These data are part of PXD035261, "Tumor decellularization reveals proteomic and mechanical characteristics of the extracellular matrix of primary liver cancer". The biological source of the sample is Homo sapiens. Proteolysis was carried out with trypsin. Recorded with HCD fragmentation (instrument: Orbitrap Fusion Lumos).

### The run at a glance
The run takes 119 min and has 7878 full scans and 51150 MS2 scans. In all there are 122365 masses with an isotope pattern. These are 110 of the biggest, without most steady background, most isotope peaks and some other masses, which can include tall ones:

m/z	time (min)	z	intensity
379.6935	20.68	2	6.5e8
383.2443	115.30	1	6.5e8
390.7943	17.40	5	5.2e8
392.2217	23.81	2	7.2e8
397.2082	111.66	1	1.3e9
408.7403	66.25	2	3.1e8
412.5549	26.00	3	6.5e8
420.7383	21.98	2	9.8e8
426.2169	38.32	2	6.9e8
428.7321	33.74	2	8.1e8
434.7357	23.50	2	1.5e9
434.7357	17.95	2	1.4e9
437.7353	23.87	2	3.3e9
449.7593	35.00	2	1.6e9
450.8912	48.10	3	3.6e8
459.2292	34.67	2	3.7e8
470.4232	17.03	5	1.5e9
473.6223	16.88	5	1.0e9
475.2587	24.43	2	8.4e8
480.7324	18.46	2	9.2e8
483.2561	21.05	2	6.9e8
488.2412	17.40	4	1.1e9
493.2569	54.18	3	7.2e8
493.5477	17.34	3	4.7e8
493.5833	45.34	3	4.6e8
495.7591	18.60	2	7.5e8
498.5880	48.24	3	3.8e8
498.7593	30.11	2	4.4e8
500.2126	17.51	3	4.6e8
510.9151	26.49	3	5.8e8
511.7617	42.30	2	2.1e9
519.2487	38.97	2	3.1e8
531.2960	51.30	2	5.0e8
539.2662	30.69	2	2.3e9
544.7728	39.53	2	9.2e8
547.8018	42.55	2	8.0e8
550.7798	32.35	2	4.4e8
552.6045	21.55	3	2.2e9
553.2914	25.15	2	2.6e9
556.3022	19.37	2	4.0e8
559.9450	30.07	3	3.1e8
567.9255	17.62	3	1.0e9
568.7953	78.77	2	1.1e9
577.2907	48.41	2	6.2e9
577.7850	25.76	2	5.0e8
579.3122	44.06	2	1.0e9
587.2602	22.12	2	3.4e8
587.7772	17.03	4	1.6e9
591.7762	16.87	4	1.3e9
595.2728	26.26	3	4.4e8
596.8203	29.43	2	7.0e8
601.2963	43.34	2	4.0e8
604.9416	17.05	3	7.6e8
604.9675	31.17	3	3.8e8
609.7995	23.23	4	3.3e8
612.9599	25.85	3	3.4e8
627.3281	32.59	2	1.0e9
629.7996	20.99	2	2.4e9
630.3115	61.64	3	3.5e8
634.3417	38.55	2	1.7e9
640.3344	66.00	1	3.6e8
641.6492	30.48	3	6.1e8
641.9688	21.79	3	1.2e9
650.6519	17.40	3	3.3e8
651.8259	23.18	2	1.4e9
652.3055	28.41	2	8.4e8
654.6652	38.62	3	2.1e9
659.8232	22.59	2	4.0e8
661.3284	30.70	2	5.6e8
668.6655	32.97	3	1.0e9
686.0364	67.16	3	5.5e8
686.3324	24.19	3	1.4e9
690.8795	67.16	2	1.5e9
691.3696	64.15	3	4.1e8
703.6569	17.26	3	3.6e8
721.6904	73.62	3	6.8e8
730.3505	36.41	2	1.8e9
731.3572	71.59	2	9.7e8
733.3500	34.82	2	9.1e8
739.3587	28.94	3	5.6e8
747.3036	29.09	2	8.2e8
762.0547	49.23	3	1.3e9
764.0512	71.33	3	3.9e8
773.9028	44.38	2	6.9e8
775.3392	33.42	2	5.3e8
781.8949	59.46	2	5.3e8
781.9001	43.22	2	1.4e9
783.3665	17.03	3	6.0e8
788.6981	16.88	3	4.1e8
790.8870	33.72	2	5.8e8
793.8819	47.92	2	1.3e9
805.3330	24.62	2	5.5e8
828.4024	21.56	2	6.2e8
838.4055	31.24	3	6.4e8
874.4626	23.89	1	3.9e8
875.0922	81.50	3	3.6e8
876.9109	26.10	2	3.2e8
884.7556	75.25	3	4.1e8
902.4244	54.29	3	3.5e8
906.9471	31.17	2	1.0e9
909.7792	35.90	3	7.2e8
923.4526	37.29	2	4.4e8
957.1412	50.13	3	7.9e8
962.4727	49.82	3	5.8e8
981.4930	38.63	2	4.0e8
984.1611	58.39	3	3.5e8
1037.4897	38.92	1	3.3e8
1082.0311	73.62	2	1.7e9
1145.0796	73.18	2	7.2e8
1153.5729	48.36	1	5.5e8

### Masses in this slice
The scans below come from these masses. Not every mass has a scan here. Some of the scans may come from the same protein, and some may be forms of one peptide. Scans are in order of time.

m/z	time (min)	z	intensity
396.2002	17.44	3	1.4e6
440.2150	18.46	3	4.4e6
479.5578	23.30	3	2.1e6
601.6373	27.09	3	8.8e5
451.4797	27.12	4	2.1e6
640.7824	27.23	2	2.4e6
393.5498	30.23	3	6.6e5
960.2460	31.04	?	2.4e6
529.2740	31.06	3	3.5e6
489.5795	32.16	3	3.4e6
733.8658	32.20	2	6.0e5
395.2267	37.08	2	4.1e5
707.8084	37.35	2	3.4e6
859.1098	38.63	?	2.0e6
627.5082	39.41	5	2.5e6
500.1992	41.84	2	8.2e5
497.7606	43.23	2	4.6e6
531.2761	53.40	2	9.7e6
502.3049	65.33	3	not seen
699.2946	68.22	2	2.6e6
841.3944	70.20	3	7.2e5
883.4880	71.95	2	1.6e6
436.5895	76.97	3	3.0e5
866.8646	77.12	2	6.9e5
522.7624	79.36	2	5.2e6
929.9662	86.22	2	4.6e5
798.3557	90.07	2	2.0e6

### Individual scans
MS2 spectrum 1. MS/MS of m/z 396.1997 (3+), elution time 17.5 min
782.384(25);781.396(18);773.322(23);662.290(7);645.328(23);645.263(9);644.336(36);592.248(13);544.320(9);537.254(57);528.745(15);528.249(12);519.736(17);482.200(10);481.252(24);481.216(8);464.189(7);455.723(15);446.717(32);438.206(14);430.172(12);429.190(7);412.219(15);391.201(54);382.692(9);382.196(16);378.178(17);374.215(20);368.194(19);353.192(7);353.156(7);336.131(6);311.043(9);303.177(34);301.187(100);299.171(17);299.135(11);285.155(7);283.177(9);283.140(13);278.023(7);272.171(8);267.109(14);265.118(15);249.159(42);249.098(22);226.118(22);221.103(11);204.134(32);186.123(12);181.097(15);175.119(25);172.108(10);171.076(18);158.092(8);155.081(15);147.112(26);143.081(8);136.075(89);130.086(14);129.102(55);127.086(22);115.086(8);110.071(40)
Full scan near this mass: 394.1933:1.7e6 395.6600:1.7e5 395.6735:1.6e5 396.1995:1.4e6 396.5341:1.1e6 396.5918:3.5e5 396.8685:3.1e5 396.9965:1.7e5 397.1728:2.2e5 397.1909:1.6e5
ID: LYQ[+0.9840]HSQQPGK, 98%
Protein: Latent-transforming growth factor beta-binding protein 1 (LTBP1, Q14766)
Assigned peaks: immonium H 110.071; PG-CO internal 127.086; y1-H2O 129.102; y1-NH3 130.086; immonium Y 136.075; y1 147.112; PG internal 155.081; y2-H2O 186.123; y2 204.134; QP internal 226.118; a2 249.159; Q[+0.9840]H internal 267.109; QPG internal 283.140; y3-H2O 283.177; y3 301.187; HSQ internal 353.156; y7-H2O(2+) 382.196; y7-NH3(2+) 382.692; y7(2+) 391.201; y4-NH3 412.219; YQ[+0.9840]H internal 430.172; y8-H2O(2+) 446.717; y8(2+) 455.723; HSQQ internal 481.216; Q[+0.9840]HSQ internal 482.200; y9-H2O(2+) 528.249; y9-NH3(2+) 528.745; y9(2+) 537.254; y6 644.336; y7 781.396

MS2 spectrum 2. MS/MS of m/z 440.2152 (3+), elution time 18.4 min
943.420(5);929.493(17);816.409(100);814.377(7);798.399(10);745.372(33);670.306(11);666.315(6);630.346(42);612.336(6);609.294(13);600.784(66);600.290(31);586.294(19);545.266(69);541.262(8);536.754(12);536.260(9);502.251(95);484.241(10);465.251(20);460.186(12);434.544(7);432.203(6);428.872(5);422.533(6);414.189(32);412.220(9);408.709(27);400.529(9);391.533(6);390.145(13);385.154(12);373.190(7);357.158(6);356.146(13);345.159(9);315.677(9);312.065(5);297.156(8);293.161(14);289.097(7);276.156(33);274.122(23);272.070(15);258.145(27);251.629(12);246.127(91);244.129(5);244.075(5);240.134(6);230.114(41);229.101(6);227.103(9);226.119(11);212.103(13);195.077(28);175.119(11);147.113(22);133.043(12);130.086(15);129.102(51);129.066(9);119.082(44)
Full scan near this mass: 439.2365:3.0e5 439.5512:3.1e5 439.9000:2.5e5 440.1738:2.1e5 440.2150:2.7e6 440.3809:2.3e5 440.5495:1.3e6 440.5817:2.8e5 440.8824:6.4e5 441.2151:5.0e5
ID: TQC[+57.0215]IADKPEEK, 99%
Protein: Latent-transforming growth factor beta-binding protein 3 (LTBP3, Q9NS15)
Assigned peaks: y1-H2O 129.102; y1-NH3 130.086; immonium C(cam) 133.043; y1 147.113; b2-H2O 212.103; PE internal 227.103; b2 230.114; DK internal 244.129; C[+57.0215]I-CO internal 246.127; y4(2+) 251.629; y2-H2O 258.145; C[+57.0215]I internal 274.122; y2 276.156; QC[+57.0215] internal 289.097; y5(2+) 315.677; C[+57.0215]IA internal 345.159; PEE internal 356.146; y6(2+) 373.190; b3 390.145; y7(2+) 408.709; ADKP internal 412.220; precursor-NH3(3+) 434.544; C[+57.0215]IAD internal 460.186; y8(2+) 465.251; y4-H2O 484.241; y4 502.251; y9-H2O(2+) 536.260; y9-NH3(2+) 536.754; y9(2+) 545.266; y10-H2O(2+) 600.290; y10-NH3(2+) 600.784; y10(2+) 609.294; y5-H2O 612.336; y5 630.346; y6 745.372; y7-H2O 798.399; y7 816.409; y8 929.493

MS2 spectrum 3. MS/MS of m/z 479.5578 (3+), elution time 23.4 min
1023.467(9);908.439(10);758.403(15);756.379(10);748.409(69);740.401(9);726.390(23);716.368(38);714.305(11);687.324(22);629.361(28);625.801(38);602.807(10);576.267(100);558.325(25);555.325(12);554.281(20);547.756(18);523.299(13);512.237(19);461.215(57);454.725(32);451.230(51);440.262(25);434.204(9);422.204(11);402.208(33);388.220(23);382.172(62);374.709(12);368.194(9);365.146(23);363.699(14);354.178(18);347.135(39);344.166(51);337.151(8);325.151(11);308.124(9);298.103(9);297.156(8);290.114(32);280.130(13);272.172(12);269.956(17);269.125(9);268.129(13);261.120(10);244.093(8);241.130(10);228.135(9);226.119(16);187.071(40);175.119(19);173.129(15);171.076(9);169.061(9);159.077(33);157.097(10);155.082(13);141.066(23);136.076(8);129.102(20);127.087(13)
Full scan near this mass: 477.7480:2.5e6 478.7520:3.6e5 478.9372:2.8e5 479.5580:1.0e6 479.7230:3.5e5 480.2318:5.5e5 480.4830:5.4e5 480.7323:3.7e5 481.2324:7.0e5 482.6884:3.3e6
ID: GEVGADC[+57.0215]PQGYKR, 99%
Protein: Latent-transforming growth factor beta-binding protein 3 (LTBP3, Q9NS15)
Assigned peaks: immonium Y 136.076; a2 159.077; b2-H2O 169.061; y1 175.119; b2 187.071; VGA internal 228.135; GAD internal 244.093; b3-H2O 268.129; b4-H2O 325.151; y6(2+) 374.709; y7(2+) 454.725; y8(2+) 512.237; y4 523.299; y9(2+) 547.756; y10(2+) 576.267; y11(2+) 625.801; y6 748.409; y7 908.439; y8 1023.467

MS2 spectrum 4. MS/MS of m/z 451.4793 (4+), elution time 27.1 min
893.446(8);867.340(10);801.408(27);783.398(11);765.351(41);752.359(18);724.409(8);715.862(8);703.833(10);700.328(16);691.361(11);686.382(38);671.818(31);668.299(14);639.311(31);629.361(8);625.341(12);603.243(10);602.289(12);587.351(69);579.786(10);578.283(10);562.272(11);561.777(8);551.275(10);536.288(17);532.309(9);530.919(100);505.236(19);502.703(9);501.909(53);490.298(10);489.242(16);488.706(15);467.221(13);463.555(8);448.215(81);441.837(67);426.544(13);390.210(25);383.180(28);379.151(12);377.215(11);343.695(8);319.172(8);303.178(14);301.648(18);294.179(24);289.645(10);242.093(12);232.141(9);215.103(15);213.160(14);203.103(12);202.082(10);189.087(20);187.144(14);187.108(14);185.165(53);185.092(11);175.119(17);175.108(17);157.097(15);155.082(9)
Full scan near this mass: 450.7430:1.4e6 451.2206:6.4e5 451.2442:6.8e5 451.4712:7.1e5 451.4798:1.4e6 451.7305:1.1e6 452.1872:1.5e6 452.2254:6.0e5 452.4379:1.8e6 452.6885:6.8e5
ID: LVSPEHQC[+57.0215]QHPLTTR, 99%
Protein: Latent-transforming growth factor beta-binding protein 3 (LTBP3, Q9NS15)
Assigned peaks: y1 175.119; a2 185.165; b2 213.160; y5(2+) 294.179; y3 377.215; y10(3+) 426.544; b8-H2O(2+) 467.221; y4 490.298; y12(3+) 501.909; y13(3+) 530.919; y9-H2O(2+) 561.777; y9-NH3(2+) 562.272; y5 587.351; y10(2+) 639.311; y11(2+) 703.833; y6 724.409; y12(2+) 752.359

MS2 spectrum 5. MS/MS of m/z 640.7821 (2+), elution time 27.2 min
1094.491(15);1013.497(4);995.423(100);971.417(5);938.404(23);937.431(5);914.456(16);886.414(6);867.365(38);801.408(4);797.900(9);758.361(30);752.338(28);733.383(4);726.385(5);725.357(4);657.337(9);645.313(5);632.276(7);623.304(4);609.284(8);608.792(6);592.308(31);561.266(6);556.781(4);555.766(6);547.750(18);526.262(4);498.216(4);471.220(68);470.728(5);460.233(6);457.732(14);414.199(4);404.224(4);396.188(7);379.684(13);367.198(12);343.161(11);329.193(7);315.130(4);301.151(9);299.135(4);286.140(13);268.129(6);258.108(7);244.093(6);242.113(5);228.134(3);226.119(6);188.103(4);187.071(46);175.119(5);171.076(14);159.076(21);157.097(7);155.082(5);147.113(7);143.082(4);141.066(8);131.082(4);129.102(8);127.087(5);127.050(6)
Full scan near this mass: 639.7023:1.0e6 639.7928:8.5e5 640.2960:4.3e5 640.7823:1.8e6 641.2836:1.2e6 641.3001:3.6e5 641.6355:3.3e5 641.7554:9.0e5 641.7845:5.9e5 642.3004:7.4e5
Against scan 3, this peptide measures about 156.10 Da lighter. Shared peaks include scan 3's b2. Shifted by that mass, divided by the ion's charge: scan 3's y4 to 367.198 (y3 here), y6 to 592.308 (y5 here), y7 to 752.338 (y6 here), y8 to 867.365 (y7 here), y10(2+) to 498.216 (y9(2+) here).
ID: GEVGADC[+57.0215]PQGYK, 99%
Protein: Latent-transforming growth factor beta-binding protein 3 (LTBP3, Q9NS15)
Assigned peaks: y1-H2O 129.102; y1 147.113; VG internal 157.097; a2 159.076; b2 187.071; PQ internal 226.119; VGA internal 228.134; GAD internal 244.093; b3-H2O 268.129; b3 286.140; b4 343.161; y3 367.198; b5-H2O 396.188; b5 414.199; y9(2+) 498.216; y10(2+) 547.750; y5 592.308; y6 752.338; y7 867.365; y8 938.404; y9 995.423; y10 1094.491

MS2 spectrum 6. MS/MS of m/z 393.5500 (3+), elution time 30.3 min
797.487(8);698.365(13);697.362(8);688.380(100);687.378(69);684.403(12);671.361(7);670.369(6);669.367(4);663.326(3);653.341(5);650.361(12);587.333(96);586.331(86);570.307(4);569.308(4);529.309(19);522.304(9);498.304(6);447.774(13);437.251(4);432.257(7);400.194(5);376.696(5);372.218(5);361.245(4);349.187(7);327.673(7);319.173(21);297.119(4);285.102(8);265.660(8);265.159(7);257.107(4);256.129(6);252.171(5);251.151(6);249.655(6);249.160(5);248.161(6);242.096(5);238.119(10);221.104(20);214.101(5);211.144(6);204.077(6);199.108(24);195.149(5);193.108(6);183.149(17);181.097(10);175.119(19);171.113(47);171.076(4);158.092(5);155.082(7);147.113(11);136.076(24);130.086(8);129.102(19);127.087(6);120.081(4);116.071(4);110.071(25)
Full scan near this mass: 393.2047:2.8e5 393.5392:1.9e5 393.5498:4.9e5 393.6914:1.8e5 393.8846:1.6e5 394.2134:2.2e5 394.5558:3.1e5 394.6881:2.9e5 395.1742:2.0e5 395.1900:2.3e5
ID: M[+15.9949]HPLSVHLTK, 85% or MH[+15.9949]PLSVHLTK, 5%
Protein: Latent-transforming growth factor beta-binding protein 1 (LTBP1, Q14766)
Assigned peaks, taking the likeliest candidate: immonium H 110.071; y2-NH3(2+) 116.071; y1-H2O 129.102; y1-NH3 130.086; y1 147.113; b2-CH4SO 221.104; y2 248.161; y4(2+) 249.655; a2 257.107; b2 285.102; y3 361.245; precursor-CH4SO(3+) 372.218; y8(2+) 447.774; y4 498.304; b6-H2O 663.326; y6 684.403; y7 797.487

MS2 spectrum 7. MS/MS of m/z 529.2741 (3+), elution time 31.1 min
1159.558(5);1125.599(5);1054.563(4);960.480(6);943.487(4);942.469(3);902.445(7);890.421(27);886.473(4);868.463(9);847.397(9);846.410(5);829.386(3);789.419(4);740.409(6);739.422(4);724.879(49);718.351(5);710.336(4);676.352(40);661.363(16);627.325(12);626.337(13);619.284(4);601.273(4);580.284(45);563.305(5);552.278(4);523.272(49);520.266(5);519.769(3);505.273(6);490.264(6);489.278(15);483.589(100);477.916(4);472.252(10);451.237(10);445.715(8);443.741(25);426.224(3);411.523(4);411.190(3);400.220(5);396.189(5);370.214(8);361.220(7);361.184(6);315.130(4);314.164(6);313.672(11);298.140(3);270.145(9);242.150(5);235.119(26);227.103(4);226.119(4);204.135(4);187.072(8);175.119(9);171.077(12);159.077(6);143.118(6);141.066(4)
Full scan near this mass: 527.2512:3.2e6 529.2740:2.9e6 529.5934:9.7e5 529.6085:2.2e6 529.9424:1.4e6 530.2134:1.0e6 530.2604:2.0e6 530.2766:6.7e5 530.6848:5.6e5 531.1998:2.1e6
ID: HPPEASVQ[+0.9840]IHQVSR, 99%
Protein: Latent-transforming growth factor beta-binding protein 1 (LTBP1, Q14766)
Assigned peaks: AS-H2O internal 141.066; AS internal 159.077; y1 175.119; PE internal 227.103; b2 235.119; PEA internal 298.140; y5(2+) 313.672; b3-H2O 314.164; y3 361.220; y6(2+) 370.214; y7-NH3(2+) 426.224; y12(3+) 451.237; y4-NH3 472.252; y13(3+) 483.589; y4 489.278; precursor-H2O(3+) 523.272; y10(2+) 563.305; b6-H2O 601.273; b6 619.284; y5 626.337; y12(2+) 676.352; b7 718.351; y13(2+) 724.879; y6 739.422; b8-H2O 829.386; b8 847.397; y7 868.463; b9-H2O 942.469; b9 960.480; y9 1054.563; y10 1125.599

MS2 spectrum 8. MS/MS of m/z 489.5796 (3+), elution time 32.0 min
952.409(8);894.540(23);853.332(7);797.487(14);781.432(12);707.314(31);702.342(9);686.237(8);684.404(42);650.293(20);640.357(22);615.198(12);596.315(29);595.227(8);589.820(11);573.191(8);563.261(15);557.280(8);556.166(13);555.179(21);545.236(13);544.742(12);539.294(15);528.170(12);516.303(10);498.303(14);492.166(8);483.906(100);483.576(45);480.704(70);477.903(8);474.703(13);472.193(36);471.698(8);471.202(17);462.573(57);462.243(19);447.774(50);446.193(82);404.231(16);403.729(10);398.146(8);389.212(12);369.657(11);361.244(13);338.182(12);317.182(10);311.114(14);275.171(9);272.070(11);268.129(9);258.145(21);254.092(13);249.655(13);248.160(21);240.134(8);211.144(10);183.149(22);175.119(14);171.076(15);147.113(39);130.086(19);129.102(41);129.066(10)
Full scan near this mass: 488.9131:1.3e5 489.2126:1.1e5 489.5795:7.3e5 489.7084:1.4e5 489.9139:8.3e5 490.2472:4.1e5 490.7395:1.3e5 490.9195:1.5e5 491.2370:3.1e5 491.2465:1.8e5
Compared with scan 6, this peptide measures about 288.09 Da heavier. Shared peaks include that scan's y1, y2, y3, y4, y4(2+), y6, y7 and y8(2+). Moved by the same mass: scan 6's b2 to 573.191 (b4 here).
ID: QC[+57.0215]M[+15.9949]HPLSVHLTK, 99%
Protein: Latent-transforming growth factor beta-binding protein 1 (LTBP1, Q14766)
Assigned peaks: y1-H2O 129.102; y1-NH3 130.086; y1 147.113; y2 248.160; y4(2+) 249.655; b2-NH3 272.070; y3 361.244; y8(2+) 447.774; precursor-H2O(3+) 483.576; precursor-NH3(3+) 483.906; y4 498.303; y9(2+) 516.303; b9-H2O(2+) 544.742; b9-NH3(2+) 545.236; b4-H2O 555.179; b4-NH3 556.166; b4 573.191; y10(2+) 589.820; y6 684.404; y7 797.487; b7-NH3 853.332; y8 894.540; b8-NH3 952.409

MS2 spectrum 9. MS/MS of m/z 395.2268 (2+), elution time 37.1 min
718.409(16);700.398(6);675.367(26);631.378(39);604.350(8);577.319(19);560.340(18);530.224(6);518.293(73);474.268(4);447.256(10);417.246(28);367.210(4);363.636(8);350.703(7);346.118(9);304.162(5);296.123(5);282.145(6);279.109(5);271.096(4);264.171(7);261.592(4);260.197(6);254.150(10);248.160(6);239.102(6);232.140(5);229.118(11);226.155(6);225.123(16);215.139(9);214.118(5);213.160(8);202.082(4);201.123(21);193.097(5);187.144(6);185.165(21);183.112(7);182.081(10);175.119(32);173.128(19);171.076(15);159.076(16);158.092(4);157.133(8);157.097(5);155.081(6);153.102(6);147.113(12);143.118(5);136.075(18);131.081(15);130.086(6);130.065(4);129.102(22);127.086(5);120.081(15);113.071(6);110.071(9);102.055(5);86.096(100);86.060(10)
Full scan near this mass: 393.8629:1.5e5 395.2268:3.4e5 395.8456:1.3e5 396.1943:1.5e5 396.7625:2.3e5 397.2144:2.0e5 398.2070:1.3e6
ID: ASLTLER, 98%
Protein: Bile acid-CoA:amino acid N-acyltransferase (BAAT, Q14032)
Assigned peaks: immonium L/I 86.096; immonium E 102.055; a2 131.081; y1-NH3 158.092; b2 159.076; SL-CO internal 173.128; y1 175.119; SL-H2O internal 183.112; LT-CO internal 187.144; SL internal 201.123; LT internal 215.139; b3-H2O 254.150; y2 304.162; y6-H2O(2+) 350.703; y3 417.246; y4 518.293; y5 631.378; y6-H2O 700.398; y6 718.409

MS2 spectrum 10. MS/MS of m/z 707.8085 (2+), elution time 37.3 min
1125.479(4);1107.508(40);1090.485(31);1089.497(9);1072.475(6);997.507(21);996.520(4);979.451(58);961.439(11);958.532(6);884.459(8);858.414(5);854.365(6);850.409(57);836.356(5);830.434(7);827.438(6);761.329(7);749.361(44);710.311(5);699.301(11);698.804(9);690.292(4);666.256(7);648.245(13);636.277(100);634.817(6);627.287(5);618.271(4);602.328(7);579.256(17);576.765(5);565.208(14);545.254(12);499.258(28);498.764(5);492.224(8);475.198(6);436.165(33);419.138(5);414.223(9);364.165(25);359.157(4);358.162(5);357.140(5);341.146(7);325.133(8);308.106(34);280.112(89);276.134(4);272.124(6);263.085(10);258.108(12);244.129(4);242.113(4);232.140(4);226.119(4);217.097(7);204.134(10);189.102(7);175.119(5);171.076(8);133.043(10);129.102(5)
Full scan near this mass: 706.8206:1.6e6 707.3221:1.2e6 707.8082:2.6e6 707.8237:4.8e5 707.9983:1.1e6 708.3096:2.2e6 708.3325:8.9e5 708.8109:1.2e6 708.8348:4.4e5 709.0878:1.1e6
ID: C[+57.0215]FQETIGSQC[+57.0215]GK, 99%
Protein: Latent-transforming growth factor beta-binding protein 1 (LTBP1, Q14766)
Assigned peaks: y1-H2O 129.102; a1 133.043; y2 204.134; QE internal 258.108; FQ internal 276.134; a2 280.112; b2 308.106; QET-H2O internal 341.146; QET internal 359.157; y3 364.165; b3-NH3 419.138; b3 436.165; y4-NH3 475.198; y4 492.224; y10-H2O(2+) 545.254; b4 565.208; y5 579.256; y6-H2O 618.271; y6 636.277; b5-H2O 648.245; b5 666.256; precursor-H2O(2+) 698.804; precursor-NH3(2+) 699.301; y7 749.361; b6-H2O 761.329; b7 836.356; y8 850.409; y9-H2O 961.439; y9 979.451; y10-H2O 1089.497; y10-NH3 1090.485; y10 1107.508

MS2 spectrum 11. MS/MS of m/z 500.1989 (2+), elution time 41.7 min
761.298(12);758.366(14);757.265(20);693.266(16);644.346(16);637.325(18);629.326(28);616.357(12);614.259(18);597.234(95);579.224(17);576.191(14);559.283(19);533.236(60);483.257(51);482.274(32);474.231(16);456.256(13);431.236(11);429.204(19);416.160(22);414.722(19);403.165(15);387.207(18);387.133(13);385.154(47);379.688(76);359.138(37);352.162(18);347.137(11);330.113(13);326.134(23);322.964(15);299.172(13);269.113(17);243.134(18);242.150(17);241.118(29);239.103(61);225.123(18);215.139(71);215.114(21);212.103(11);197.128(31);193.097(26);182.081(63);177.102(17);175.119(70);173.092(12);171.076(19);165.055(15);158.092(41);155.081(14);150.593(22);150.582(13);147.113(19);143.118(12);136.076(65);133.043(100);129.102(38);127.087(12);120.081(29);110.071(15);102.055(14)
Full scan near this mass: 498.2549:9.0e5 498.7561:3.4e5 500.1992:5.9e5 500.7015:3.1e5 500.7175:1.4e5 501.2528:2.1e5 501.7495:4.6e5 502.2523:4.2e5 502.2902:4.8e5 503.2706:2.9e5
ID: EIC[+57.0215]P[+15.9949]GGMGY, 55% or EIC[+57.0215]PGGM[+15.9949]GY, 45%
Protein: Latent-transforming growth factor beta-binding protein 1 (LTBP1, Q14766)
Assigned peaks, taking the likeliest candidate: a1 102.055; immonium C(cam) 133.043; immonium Y 136.076; y1 182.081; a2 215.139; b2-H2O 225.123; y2 239.103; b2 243.134; P[+15.9949]GGM internal 359.138; b3-H2O 385.154; b3 403.165; P[+15.9949]GGMG internal 416.160; y6 597.234; y7 757.265; b7 761.298

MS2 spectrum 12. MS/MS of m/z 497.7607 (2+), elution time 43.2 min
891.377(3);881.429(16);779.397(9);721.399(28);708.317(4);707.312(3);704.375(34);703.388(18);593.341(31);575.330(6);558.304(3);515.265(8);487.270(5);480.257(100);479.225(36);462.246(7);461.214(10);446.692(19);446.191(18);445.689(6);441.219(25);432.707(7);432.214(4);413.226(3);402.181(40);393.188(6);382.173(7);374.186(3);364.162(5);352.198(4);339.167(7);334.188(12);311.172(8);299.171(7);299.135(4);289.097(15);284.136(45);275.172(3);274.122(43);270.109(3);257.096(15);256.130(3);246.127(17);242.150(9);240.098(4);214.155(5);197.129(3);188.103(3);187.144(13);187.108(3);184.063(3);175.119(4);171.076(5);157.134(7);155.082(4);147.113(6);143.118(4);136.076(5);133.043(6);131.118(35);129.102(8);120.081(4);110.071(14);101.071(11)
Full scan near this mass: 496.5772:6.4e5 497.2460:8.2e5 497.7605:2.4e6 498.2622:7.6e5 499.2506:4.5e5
ID: LC[+57.0215]QIPVHGA, 99%
Protein: Latent-transforming growth factor beta-binding protein 1 (LTBP1, Q14766)
Assigned peaks: immonium Q 101.071; immonium H 110.071; immonium C(cam) 133.043; PV internal 197.129; QI-CO internal 214.155; QI internal 242.150; a2 246.127; b2 274.122; y3 284.136; C[+57.0215]Q internal 289.097; PVH internal 334.188; a3 374.186; b3 402.181; y8-NH3(2+) 432.707; y8(2+) 441.219; y5 480.257; a4 487.270; b4 515.265; y6 593.341; y7-NH3 704.375; y7 721.399; y8 881.429

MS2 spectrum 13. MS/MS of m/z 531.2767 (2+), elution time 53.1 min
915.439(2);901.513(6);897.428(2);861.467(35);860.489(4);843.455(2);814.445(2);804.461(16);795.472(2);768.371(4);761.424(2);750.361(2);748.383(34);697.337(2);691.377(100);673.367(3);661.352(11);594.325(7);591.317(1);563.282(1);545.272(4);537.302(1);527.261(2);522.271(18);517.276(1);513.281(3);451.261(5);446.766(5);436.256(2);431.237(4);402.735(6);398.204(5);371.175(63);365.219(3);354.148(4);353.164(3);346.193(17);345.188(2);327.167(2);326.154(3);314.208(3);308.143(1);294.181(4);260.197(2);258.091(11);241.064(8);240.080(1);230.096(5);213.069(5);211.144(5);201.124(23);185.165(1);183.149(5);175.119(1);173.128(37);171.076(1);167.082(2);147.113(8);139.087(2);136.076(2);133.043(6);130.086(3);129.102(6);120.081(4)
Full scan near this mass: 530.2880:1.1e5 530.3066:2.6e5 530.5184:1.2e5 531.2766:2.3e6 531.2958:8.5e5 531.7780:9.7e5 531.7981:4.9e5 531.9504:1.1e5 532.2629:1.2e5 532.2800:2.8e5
ID: C[+57.0215]PLPGTAAFK, 99%
Protein: Latent-transforming growth factor beta-binding protein 1 (LTBP1, Q14766)
Assigned peaks: immonium F 120.081; y1-H2O 129.102; y1-NH3 130.086; a1 133.043; y1 147.113; PL-CO internal 183.149; PL internal 211.144; a2 230.096; b2-H2O 240.080; b2 258.091; y2 294.181; PGTA internal 327.167; y7(2+) 346.193; b3-H2O 353.164; y3 365.219; b3 371.175; PGTAA internal 398.204; y8(2+) 402.735; y4 436.256; y9(2+) 451.261; precursor-H2O(2+) 522.271; y5 537.302; PGTAAF internal 545.272; y6 594.325; y7-H2O 673.367; y7 691.377; b7 697.337; b8-H2O 750.361; b8 768.371; y8 804.461; b9-H2O 897.428; y9 901.513; b9 915.439

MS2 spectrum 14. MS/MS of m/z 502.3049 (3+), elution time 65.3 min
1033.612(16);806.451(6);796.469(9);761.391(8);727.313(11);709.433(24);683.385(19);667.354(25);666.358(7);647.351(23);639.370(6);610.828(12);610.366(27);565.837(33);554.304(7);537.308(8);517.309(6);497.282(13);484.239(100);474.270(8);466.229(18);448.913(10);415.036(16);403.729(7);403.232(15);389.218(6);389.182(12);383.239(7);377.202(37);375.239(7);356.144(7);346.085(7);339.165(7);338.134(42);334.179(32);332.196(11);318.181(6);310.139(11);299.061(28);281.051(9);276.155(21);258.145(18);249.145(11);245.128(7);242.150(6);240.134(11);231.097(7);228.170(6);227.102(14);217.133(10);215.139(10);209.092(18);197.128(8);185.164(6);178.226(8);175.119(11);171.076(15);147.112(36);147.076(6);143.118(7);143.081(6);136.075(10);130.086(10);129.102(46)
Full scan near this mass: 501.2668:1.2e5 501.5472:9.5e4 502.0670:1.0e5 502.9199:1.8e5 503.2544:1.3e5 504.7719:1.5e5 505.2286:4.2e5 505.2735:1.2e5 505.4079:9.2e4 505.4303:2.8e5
ID: VKFPPNIVNIHVK, 95%
Protein: Latent-transforming growth factor beta-binding protein 1 (LTBP1, Q14766)
Assigned peaks: y1-H2O 129.102; y1-NH3 130.086; y1 147.112; b2 228.170; b3 375.239; y3 383.239; y9(2+) 517.309; y10(2+) 565.837; y5 610.366; y11(2+) 639.370; b6-NH3 666.358; b6 683.385; y6 709.433; b7 796.469; y9 1033.612

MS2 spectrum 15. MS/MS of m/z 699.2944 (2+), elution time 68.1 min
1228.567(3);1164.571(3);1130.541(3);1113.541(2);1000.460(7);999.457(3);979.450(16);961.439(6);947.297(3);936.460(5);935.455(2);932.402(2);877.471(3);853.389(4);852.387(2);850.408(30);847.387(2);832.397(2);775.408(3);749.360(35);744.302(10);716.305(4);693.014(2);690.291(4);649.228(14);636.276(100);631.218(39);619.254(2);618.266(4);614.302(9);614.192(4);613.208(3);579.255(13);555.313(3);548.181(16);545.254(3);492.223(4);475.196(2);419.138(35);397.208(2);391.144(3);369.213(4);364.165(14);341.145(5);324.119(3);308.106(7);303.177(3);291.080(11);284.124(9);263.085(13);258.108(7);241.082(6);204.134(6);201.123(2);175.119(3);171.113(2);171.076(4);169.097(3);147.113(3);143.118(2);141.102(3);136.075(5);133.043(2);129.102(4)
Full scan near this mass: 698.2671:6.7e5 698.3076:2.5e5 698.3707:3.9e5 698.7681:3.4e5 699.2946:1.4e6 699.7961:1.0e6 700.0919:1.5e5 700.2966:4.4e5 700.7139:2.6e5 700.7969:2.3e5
Relative to scan 10, the neutral mass is about 17.03 Da lighter. Shared peaks include scan 10's y2, y3, y4, y5, y6, y7, y8 and y9. Moved by the same mass: that scan's b3 to 419.138, b4 to 548.181, b5 to 649.228.
ID: C[+57.0215]FQ[-17.0265]ETIGSQC[+57.0215]GK, 75% or another sequence or form, 25%
Protein: Latent-transforming growth factor beta-binding protein 1 (LTBP1, Q14766), if the peptide is right
Assigned peaks: y1-H2O 129.102; a1 133.043; IG-CO internal 143.118; y1 147.113; IG internal 171.113; y2 204.134; Q[-17.0265]E internal 241.082; b2 308.106; y3 364.165; a3 391.144; b3 419.138; y4-NH3 475.196; y4 492.223; b4 548.181; y5 579.255; y6-H2O 618.266; y6-NH3 619.254; b5-H2O 631.218; y6 636.276; b5 649.228; precursor-H2O(2+) 690.291; b6-H2O 744.302; y7 749.360; y8-H2O 832.397; y8 850.408; y9-H2O 961.439; y9 979.450

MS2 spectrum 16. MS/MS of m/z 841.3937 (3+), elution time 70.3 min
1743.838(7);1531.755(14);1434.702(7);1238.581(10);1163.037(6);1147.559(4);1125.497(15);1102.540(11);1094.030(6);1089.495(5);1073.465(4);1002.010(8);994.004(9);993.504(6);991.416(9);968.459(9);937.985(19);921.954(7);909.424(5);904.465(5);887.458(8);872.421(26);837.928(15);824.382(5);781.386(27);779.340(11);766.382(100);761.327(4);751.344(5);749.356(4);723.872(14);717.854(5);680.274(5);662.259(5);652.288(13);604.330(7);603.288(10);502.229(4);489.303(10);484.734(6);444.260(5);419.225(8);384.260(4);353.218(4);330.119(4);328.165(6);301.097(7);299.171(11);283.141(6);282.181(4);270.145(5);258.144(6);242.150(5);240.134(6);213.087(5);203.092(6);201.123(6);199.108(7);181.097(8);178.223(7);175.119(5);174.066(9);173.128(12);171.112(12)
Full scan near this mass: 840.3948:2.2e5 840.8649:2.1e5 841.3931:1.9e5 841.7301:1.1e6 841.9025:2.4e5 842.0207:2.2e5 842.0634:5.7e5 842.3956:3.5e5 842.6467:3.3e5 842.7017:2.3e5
ID: PTFSSC[+57.0215]VPDPPVISEEKGPC[+57.0215]YR, 90%
Protein: Latent-transforming growth factor beta-binding protein 1 (LTBP1, Q14766)
Assigned peaks: a2 171.112; IS-CO internal 173.128; y1 175.119; b2-H2O 181.097; b2 199.108; IS internal 201.123; PD internal 213.087; EK-H2O internal 240.134; EK internal 258.144; b3-H2O 328.165; b5-H2O 502.229; y5 652.288; b6-H2O 662.259; b6 680.274; y12(2+) 717.854; a7 751.344; b7-H2O 761.327; y13(2+) 766.382; b7 779.340; y15(2+) 872.421; y7 909.424; y16(2+) 921.954; b9 991.416; y9 1125.497; y10 1238.581; y12 1434.702; y13 1531.755; y15 1743.838

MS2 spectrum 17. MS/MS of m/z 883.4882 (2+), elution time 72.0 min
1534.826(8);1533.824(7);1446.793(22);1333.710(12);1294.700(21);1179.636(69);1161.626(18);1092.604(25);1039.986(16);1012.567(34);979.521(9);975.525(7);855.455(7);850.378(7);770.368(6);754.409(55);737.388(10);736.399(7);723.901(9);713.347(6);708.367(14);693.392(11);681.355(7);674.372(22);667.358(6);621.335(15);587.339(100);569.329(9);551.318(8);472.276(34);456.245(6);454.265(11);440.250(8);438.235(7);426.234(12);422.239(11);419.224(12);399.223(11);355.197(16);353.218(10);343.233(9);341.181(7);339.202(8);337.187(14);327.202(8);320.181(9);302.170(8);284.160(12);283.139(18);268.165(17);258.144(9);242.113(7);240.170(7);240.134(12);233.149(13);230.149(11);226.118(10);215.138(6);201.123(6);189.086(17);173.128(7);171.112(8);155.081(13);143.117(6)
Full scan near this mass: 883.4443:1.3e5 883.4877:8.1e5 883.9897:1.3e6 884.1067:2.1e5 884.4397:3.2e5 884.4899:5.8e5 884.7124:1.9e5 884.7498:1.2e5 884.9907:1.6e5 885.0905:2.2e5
ID: TKLEPGQPQLSPGISTI, 99%
Protein: Latent-transforming growth factor beta-binding protein 1 (LTBP1, Q14766)
Assigned peaks: GI-CO internal 143.117; PG internal 155.081; GI internal 171.112; LS-CO internal 173.128; ST internal 189.086; LS internal 201.123; y2-H2O 215.138; QP internal 226.118; b2 230.149; y2 233.149; GIS-H2O internal 240.134; SPG internal 242.113; GIS internal 258.144; PGI internal 268.165; PGQ internal 283.139; y3-H2O 302.170; y3 320.181; PQL internal 339.202; b3 343.233; LSPG internal 355.197; b8(2+) 426.234; b4-H2O 454.265; PGIST internal 456.245; b4 472.276; b5-H2O 551.318; b5 569.329; y6 587.339; PGQPQL internal 621.335; b13(2+) 667.358; y7 674.372; b14(2+) 723.901; b7-H2O 736.399; b7-NH3 737.388; b7 754.409; b9 979.521; y10 1012.567; b10 1092.604; b11-H2O 1161.626; b11 1179.636; y13 1294.700; b13 1333.710; b14 1446.793; b15 1533.824; b15+i 1534.826

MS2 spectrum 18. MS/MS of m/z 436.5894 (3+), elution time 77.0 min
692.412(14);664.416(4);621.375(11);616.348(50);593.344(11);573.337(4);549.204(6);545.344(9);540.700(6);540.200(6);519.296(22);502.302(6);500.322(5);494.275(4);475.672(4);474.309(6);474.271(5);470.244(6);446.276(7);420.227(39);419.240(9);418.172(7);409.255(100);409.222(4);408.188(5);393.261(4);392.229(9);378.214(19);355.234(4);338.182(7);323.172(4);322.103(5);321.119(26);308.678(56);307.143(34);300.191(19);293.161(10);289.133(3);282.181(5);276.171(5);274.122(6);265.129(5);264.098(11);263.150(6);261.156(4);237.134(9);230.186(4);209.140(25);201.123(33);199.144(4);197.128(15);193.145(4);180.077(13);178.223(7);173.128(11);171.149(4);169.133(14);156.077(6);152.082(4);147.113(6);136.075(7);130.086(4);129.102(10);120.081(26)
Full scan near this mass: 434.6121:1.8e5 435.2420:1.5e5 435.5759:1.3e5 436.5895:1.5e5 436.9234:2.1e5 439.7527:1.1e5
ID: FKVVFAPVIC[+57.0215]K, 99%
Protein: Latent-transforming growth factor beta-binding protein 3 (LTBP3, Q9NS15)
Assigned peaks: immonium F 120.081; y1-H2O 129.102; y1-NH3 130.086; y1 147.113; b2 276.171; y2-H2O 289.133; y2 307.143; y5(2+) 308.678; y7-NH3(2+) 409.222; y3 420.227; PVIC[+57.0215] internal 470.244; b4 474.309; y4 519.296; y5 616.348; b5 621.375; a6 664.416; b6 692.412

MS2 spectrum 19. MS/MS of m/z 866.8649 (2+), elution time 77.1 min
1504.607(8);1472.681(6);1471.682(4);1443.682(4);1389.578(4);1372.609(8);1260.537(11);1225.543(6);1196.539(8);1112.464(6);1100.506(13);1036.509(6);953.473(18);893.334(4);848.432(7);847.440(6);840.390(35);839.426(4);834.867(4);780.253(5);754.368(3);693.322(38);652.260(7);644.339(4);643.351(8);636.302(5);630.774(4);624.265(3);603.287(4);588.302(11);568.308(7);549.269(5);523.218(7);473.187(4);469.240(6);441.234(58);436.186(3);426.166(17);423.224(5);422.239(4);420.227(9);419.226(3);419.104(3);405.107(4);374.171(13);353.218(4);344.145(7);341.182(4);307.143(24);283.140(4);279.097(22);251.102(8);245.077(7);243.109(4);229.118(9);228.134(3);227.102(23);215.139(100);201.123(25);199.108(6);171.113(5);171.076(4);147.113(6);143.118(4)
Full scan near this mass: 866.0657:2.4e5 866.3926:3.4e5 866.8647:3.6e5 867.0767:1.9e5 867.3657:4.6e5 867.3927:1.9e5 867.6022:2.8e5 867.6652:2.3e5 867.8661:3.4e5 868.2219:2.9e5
ID: DIDEC[+57.0215]M[+15.9949]LFGSEIC[+57.0215]K, 99%
Protein: Latent-transforming growth factor beta-binding protein 3 (LTBP3, Q9NS15)
Assigned peaks: y1 147.113; a2 201.123; b2 229.118; y2 307.143; b3 344.145; DEC[+57.0215] internal 405.107; y3 420.227; b4 473.187; y4 549.269; y10(2+) 630.774; y5 636.302; y6 693.322; b6 780.253; precursor-CH4SO(2+) 834.867; y7 840.390; b7 893.334; y8 953.473; y9-CH4SO 1036.509; y9 1100.506; y10-CH4SO 1196.539; y10 1260.537; y11 1389.578; y12 1504.607

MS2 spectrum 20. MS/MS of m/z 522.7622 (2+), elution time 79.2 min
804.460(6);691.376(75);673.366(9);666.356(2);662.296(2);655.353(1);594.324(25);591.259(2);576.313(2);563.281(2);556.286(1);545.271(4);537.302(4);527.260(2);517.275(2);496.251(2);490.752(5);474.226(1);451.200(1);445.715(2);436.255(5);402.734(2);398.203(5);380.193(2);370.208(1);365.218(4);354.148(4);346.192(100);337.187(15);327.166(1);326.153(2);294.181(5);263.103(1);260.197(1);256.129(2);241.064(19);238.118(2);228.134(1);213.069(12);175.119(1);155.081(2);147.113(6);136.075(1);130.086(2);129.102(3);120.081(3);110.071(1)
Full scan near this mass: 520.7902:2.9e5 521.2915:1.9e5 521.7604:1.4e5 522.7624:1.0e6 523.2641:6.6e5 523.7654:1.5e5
Relative to scan 13, this peptide measures about 17.03 Da lighter. The peaks in common include that scan's y3, y4, y5, y6, y7, y7(2+), y8 and y8(2+). Moved by the same mass: that scan's b2 to 241.064, b3 to 354.148.
ID: C[+39.9949]PLPGTAAFK, 75% or another sequence or form, 25%
Protein: Latent-transforming growth factor beta-binding protein 1 (LTBP1, Q14766), if the peptide is right
Assigned peaks: immonium F 120.081; y1-H2O 129.102; y1-NH3 130.086; y1 147.113; PG internal 155.081; a2 213.069; PGT-H2O internal 238.118; b2 241.064; PGT internal 256.129; y2 294.181; a3 326.153; PGTA internal 327.166; y7-H2O(2+) 337.187; y7(2+) 346.192; b3 354.148; y3 365.218; PGTAA internal 398.203; y8(2+) 402.734; y4 436.255; b4 451.200; y5 537.302; PGTAAF internal 545.271; y6-H2O 576.313; b6-H2O 591.259; y6 594.324; b7-H2O 662.296; y7-H2O 673.366; y7 691.376; y8 804.460

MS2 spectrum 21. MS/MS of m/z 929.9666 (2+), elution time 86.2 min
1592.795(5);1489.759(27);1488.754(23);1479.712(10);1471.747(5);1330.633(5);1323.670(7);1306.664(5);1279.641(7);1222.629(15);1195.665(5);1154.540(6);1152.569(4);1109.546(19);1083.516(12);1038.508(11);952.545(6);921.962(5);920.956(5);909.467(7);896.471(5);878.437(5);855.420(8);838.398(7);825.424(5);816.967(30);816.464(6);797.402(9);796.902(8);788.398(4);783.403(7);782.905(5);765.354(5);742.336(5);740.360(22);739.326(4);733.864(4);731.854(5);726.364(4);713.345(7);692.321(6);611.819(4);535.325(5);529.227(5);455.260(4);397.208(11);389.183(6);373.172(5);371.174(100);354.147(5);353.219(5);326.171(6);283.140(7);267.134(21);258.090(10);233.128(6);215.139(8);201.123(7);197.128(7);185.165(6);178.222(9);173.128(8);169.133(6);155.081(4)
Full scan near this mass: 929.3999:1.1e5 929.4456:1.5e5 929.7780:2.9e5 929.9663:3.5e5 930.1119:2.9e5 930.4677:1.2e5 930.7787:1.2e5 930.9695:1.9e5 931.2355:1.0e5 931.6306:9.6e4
ID: C[+57.0215]PLPGTAKEEPVEALTF, 90%
Protein: a variant or close relative of Latent-transforming growth factor beta-binding protein 1 (LTBP1, Q14766)
Assigned peaks: b2 258.090; y2 267.134; EPV internal 326.171; b3 371.174; PVEA internal 397.208; PGTAK internal 455.260; b14-NH3(2+) 731.854; b14(2+) 740.360; b15(2+) 796.902; b15(2+)+i 797.402; b8 825.424; precursor-H2O(2+) 920.956; b10 1083.516; b12 1279.641; b14 1479.712; y14 1488.754; y14+i 1489.759; b15 1592.795

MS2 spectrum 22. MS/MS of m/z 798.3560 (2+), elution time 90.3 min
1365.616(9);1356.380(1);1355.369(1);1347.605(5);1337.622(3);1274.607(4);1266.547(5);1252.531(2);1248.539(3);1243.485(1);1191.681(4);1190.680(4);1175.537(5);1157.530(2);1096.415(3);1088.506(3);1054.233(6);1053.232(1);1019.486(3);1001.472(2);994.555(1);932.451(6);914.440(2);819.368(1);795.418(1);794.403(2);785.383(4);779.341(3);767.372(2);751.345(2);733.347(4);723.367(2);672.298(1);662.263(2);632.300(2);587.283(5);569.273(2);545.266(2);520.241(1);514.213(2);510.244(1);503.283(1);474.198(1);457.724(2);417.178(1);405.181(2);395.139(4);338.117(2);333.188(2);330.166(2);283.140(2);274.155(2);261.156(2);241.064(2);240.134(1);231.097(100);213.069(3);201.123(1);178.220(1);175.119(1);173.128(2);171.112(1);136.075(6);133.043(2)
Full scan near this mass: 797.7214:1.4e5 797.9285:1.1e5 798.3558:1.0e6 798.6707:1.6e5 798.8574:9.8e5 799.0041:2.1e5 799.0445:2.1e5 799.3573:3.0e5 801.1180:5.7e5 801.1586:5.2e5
ID: IGFGPDPTFSSC[+57.0215]VPD, 99%
Protein: Latent-transforming growth factor beta-binding protein 1 (LTBP1, Q14766)
Assigned peaks: immonium C(cam) 133.043; b2 171.112; y2 231.097; y3 330.166; FGPD internal 417.178; PTFSS internal 520.241; b6-H2O 569.273; b6 587.283; b8-H2O 767.372; b8 785.383; b9-H2O 914.440; b9 932.451; b10-H2O 1001.472; b10 1019.486; b11-H2O 1088.506; b12-H2O 1248.539; b12 1266.547; a13 1337.622; b13-H2O 1347.605; b13 1365.616

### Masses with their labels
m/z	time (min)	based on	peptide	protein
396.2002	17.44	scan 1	LYQ[+0.9840]HSQQPGK	LTBP1
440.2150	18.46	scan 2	TQC[+57.0215]IADKPEEK	LTBP3
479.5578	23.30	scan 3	GEVGADC[+57.0215]PQGYKR	LTBP3
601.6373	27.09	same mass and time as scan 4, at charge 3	LVSPEHQC[+57.0215]QHPLTTR	LTBP3
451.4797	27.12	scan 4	LVSPEHQC[+57.0215]QHPLTTR	LTBP3
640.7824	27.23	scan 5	GEVGADC[+57.0215]PQGYK	LTBP3
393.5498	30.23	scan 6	M[+15.9949]HPLSVHLTK (site uncertain)	LTBP1
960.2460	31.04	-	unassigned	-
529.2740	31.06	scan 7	HPPEASVQ[+0.9840]IHQVSR	LTBP1
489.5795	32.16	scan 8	QC[+57.0215]M[+15.9949]HPLSVHLTK	LTBP1
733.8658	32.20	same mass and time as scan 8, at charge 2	QC[+57.0215]M[+15.9949]HPLSVHLTK	LTBP1
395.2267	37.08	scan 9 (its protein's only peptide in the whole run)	ASLTLER	BAAT (rests on one peptide)
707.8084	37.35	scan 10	C[+57.0215]FQETIGSQC[+57.0215]GK	LTBP1
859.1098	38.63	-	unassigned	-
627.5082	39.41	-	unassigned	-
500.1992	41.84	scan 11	EIC[+57.0215]P[+15.9949]GGMGY (site uncertain)	LTBP1
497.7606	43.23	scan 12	LC[+57.0215]QIPVHGA	LTBP1
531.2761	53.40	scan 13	C[+57.0215]PLPGTAAFK	LTBP1
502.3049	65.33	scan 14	VKFPPNIVNIHVK	LTBP1
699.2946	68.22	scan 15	C[+57.0215]FQ[-17.0265]ETIGSQC[+57.0215]GK (uncertain)	LTBP1, if the peptide is right
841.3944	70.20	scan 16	PTFSSC[+57.0215]VPDPPVISEEKGPC[+57.0215]YR	LTBP1
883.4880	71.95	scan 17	TKLEPGQPQLSPGISTI	LTBP1
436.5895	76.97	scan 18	FKVVFAPVIC[+57.0215]K	LTBP3
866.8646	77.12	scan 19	DIDEC[+57.0215]M[+15.9949]LFGSEIC[+57.0215]K	LTBP3
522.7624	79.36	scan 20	C[+39.9949]PLPGTAAFK (uncertain)	LTBP1, if the peptide is right
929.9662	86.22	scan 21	C[+57.0215]PLPGTAKEEPVEALTF	a variant or close relative of LTBP1
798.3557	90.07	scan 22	IGFGPDPTFSSC[+57.0215]VPD	LTBP1

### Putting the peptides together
- Scans 1, 6, 7, 8, 10, 11, 12, 13, 14, 16, 17, 21 and 22: 13 peptides of Latent-transforming growth factor beta-binding protein 1 (LTBP1, Q14766) or of its close relatives. Scans 15 and 20 may belong here too.
- Scans 2, 3, 4, 5, 18 and 19: 6 peptides of Latent-transforming growth factor beta-binding protein 3 (LTBP3, Q9NS15). These scans cover residues 62-72, 335-347, 392-402, 408-422 and 993-1006 of its 1303 residues.